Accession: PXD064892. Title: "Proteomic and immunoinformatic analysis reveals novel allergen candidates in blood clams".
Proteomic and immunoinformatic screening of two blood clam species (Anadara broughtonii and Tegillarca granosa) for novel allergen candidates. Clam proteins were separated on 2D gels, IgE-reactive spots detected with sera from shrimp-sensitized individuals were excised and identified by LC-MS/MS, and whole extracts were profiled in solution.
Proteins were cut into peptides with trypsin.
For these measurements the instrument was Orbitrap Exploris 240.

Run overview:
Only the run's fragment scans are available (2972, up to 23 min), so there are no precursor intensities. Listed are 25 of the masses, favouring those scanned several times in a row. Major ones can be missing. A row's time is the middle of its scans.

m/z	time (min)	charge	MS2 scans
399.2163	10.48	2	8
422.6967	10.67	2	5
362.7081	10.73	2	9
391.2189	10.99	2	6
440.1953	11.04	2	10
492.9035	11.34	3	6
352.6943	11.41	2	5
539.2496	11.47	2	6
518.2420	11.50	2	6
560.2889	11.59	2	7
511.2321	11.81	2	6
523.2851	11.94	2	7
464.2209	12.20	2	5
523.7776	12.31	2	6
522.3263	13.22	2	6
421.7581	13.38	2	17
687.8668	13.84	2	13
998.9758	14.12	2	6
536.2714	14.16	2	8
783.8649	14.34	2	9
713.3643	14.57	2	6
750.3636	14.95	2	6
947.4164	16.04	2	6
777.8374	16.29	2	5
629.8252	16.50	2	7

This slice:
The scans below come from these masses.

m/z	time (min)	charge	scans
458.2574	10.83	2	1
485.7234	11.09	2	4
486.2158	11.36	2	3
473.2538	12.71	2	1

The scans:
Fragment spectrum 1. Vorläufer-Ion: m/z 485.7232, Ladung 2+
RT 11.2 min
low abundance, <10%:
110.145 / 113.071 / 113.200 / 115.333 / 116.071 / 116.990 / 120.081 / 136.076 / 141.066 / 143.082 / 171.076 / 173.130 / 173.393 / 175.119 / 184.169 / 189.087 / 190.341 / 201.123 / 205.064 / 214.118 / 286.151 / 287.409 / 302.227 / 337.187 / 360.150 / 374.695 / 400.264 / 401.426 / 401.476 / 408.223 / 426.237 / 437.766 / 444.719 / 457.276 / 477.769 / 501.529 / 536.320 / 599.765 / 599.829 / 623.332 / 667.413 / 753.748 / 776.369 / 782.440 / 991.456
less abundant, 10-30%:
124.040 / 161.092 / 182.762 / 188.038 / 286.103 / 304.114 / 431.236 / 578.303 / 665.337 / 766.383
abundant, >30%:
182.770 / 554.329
Identified fragments: {"175.119": "y1 +R", "431.236": "y4 +GAQ", "578.303": "y5 +F", "665.337": "y6 +S", "766.383": "y7 +T", "205.064": "b2 +GM(+15.99)", "286.151": "y2-NH3", "374.695": "y7-H2O(2+)", "141.066": "b2-CH4SO", "120.081": "immonium F"}
Possible peptides:
1. GM(+15.99)TSFGAQR, 99%

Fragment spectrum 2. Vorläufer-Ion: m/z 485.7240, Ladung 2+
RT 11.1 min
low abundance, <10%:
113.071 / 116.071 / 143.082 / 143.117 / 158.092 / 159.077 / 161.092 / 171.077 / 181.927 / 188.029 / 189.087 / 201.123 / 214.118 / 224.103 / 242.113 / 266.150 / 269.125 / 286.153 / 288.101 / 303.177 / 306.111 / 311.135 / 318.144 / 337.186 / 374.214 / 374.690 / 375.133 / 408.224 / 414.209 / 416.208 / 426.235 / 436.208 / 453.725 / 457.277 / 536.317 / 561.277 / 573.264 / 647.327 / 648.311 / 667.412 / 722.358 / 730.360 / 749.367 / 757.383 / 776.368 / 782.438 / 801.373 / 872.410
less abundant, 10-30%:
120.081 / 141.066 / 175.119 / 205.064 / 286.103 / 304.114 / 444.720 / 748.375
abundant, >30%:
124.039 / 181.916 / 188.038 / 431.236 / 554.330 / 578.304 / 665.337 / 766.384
The same precursor as scan 1 and at about the same time. The peaks in common include that scan's b2, y1, y4, y5, y6 and y7.
Identified fragments: {"175.119": "y1 +R", "303.177": "y2 +Q", "374.214": "y3 +A", "431.236": "y4 +G", "578.304": "y5 +F", "665.337": "y6 +S", "766.384": "y7 +T", "205.064": "b2 +GM(+15.99)", "306.111": "b3 +T", "158.092": "y1-NH3", "286.153": "y2-NH3", "414.209": "y4-NH3", "561.277": "y5-NH3", "647.327": "y6-H2O", "648.311": "y6-NH3", "748.375": "y7-H2O", "374.690": "y7-H2O(2+)", "141.066": "b2-CH4SO", "242.113": "b3-CH4SO", "288.101": "b3-H2O", "375.133": "b4-H2O", "453.725": "p-CH4SO(2+)", "161.092": "int. TS-CO", "171.077": "int. TS-H2O", "189.087": "int. TS", "120.081": "immonium F"}
Possible peptides:
1. GM(+15.99)TSFGAQR, 99%

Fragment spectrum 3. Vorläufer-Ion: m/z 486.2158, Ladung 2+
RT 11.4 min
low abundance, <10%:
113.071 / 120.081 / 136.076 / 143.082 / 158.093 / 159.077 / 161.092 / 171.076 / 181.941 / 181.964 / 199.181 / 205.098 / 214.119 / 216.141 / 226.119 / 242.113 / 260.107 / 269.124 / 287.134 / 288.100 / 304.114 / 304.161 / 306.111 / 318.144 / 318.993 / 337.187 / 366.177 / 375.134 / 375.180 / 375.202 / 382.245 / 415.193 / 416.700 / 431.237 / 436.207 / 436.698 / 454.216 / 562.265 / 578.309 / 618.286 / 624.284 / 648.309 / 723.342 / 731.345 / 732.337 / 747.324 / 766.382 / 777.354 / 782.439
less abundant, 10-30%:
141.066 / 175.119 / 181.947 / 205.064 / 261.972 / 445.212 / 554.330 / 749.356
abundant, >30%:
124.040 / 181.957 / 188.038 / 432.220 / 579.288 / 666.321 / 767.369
Relative to scan 2, this peptide measures about 0.98 Da heavier. Shared peaks include scan 2's b2, b3 and y1. Shifted by that mass: that scan's y2 to 304.161, y3 to 375.202, y4 to 432.220, y5 to 579.288, y6 to 666.321.
Identified fragments: {"175.119": "y1 +R", "304.161": "y2 +Q(+0.98)", "375.202": "y3 +A", "432.220": "y4 +G", "579.288": "y5 +F", "666.321": "y6 +S", "767.369": "y7 +T", "205.064": "b2 +GM(+15.99)", "306.111": "b3 +T", "158.093": "y1-NH3", "287.134": "y2-NH3", "415.193": "y4-NH3", "562.265": "y5-NH3", "648.309": "y6-H2O", "749.356": "y7-H2O", "375.180": "y7-H2O(2+)", "141.066": "b2-CH4SO", "242.113": "b3-CH4SO", "288.100": "b3-H2O", "375.134": "b4-H2O", "454.216": "p-CH4SO(2+)", "205.098": "int. FG", "120.081": "immonium F"}
Possible peptides:
1. GM(+15.99)TSFGAQ(+0.98)R, 99%

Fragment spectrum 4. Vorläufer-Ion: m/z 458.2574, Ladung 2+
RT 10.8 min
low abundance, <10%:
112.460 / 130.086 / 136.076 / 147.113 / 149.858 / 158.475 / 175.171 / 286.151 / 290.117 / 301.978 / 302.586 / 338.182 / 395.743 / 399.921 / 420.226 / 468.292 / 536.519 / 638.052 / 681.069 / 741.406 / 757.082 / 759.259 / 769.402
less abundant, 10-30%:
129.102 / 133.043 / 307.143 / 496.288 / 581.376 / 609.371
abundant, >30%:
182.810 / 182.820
Identified fragments: {"147.113": "y1 +K", "307.143": "y2 +C(+57.02)", "420.226": "y3 +I", "286.151": "b2 +RE", "496.288": "b4 +PI", "609.371": "b5 +I", "769.402": "b6 +C(+57.02)", "129.102": "y1-H2O", "130.086": "y1-NH3", "290.117": "y2-NH3", "468.292": "a4", "581.376": "a5", "741.406": "a6", "133.043": "immonium C(cam)"}
Possible peptides:
1. REPIIC(+57.02)K, 50%
2. REPILC(+57.02)K, 50%
I/L variants: identical fragment masses.

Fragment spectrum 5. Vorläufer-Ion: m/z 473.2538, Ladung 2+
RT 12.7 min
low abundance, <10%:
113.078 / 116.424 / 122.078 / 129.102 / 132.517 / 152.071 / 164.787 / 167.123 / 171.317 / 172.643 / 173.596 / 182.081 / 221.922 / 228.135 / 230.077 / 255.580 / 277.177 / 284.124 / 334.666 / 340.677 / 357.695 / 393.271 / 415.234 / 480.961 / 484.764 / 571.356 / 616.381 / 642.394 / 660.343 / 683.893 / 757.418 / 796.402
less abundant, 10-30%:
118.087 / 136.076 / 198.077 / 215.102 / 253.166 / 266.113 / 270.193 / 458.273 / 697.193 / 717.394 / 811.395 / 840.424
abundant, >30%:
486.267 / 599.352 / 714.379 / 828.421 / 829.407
Identified fragments: {"118.087": "y1 +V", "270.193": "b2 +LR", "486.267": "b4 +SE", "599.352": "b5 +I", "714.379": "b6 +D", "357.695": "b6(2+)", "828.421": "b7 +N", "215.102": "y2-NH3", "253.166": "b2-NH3", "811.395": "b7-NH3", "458.273": "a4", "571.356": "a5", "230.077": "int. DN"}
Possible peptides:
1. LRSEIDNV, 98%

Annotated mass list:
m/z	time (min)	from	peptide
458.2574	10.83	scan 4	REPIIC(+57.02)K (I or L uncertain)
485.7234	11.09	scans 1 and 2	GM(+15.99)TSFGAQR
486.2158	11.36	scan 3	GM(+15.99)TSFGAQ(+0.98)R
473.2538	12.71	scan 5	LRSEIDNV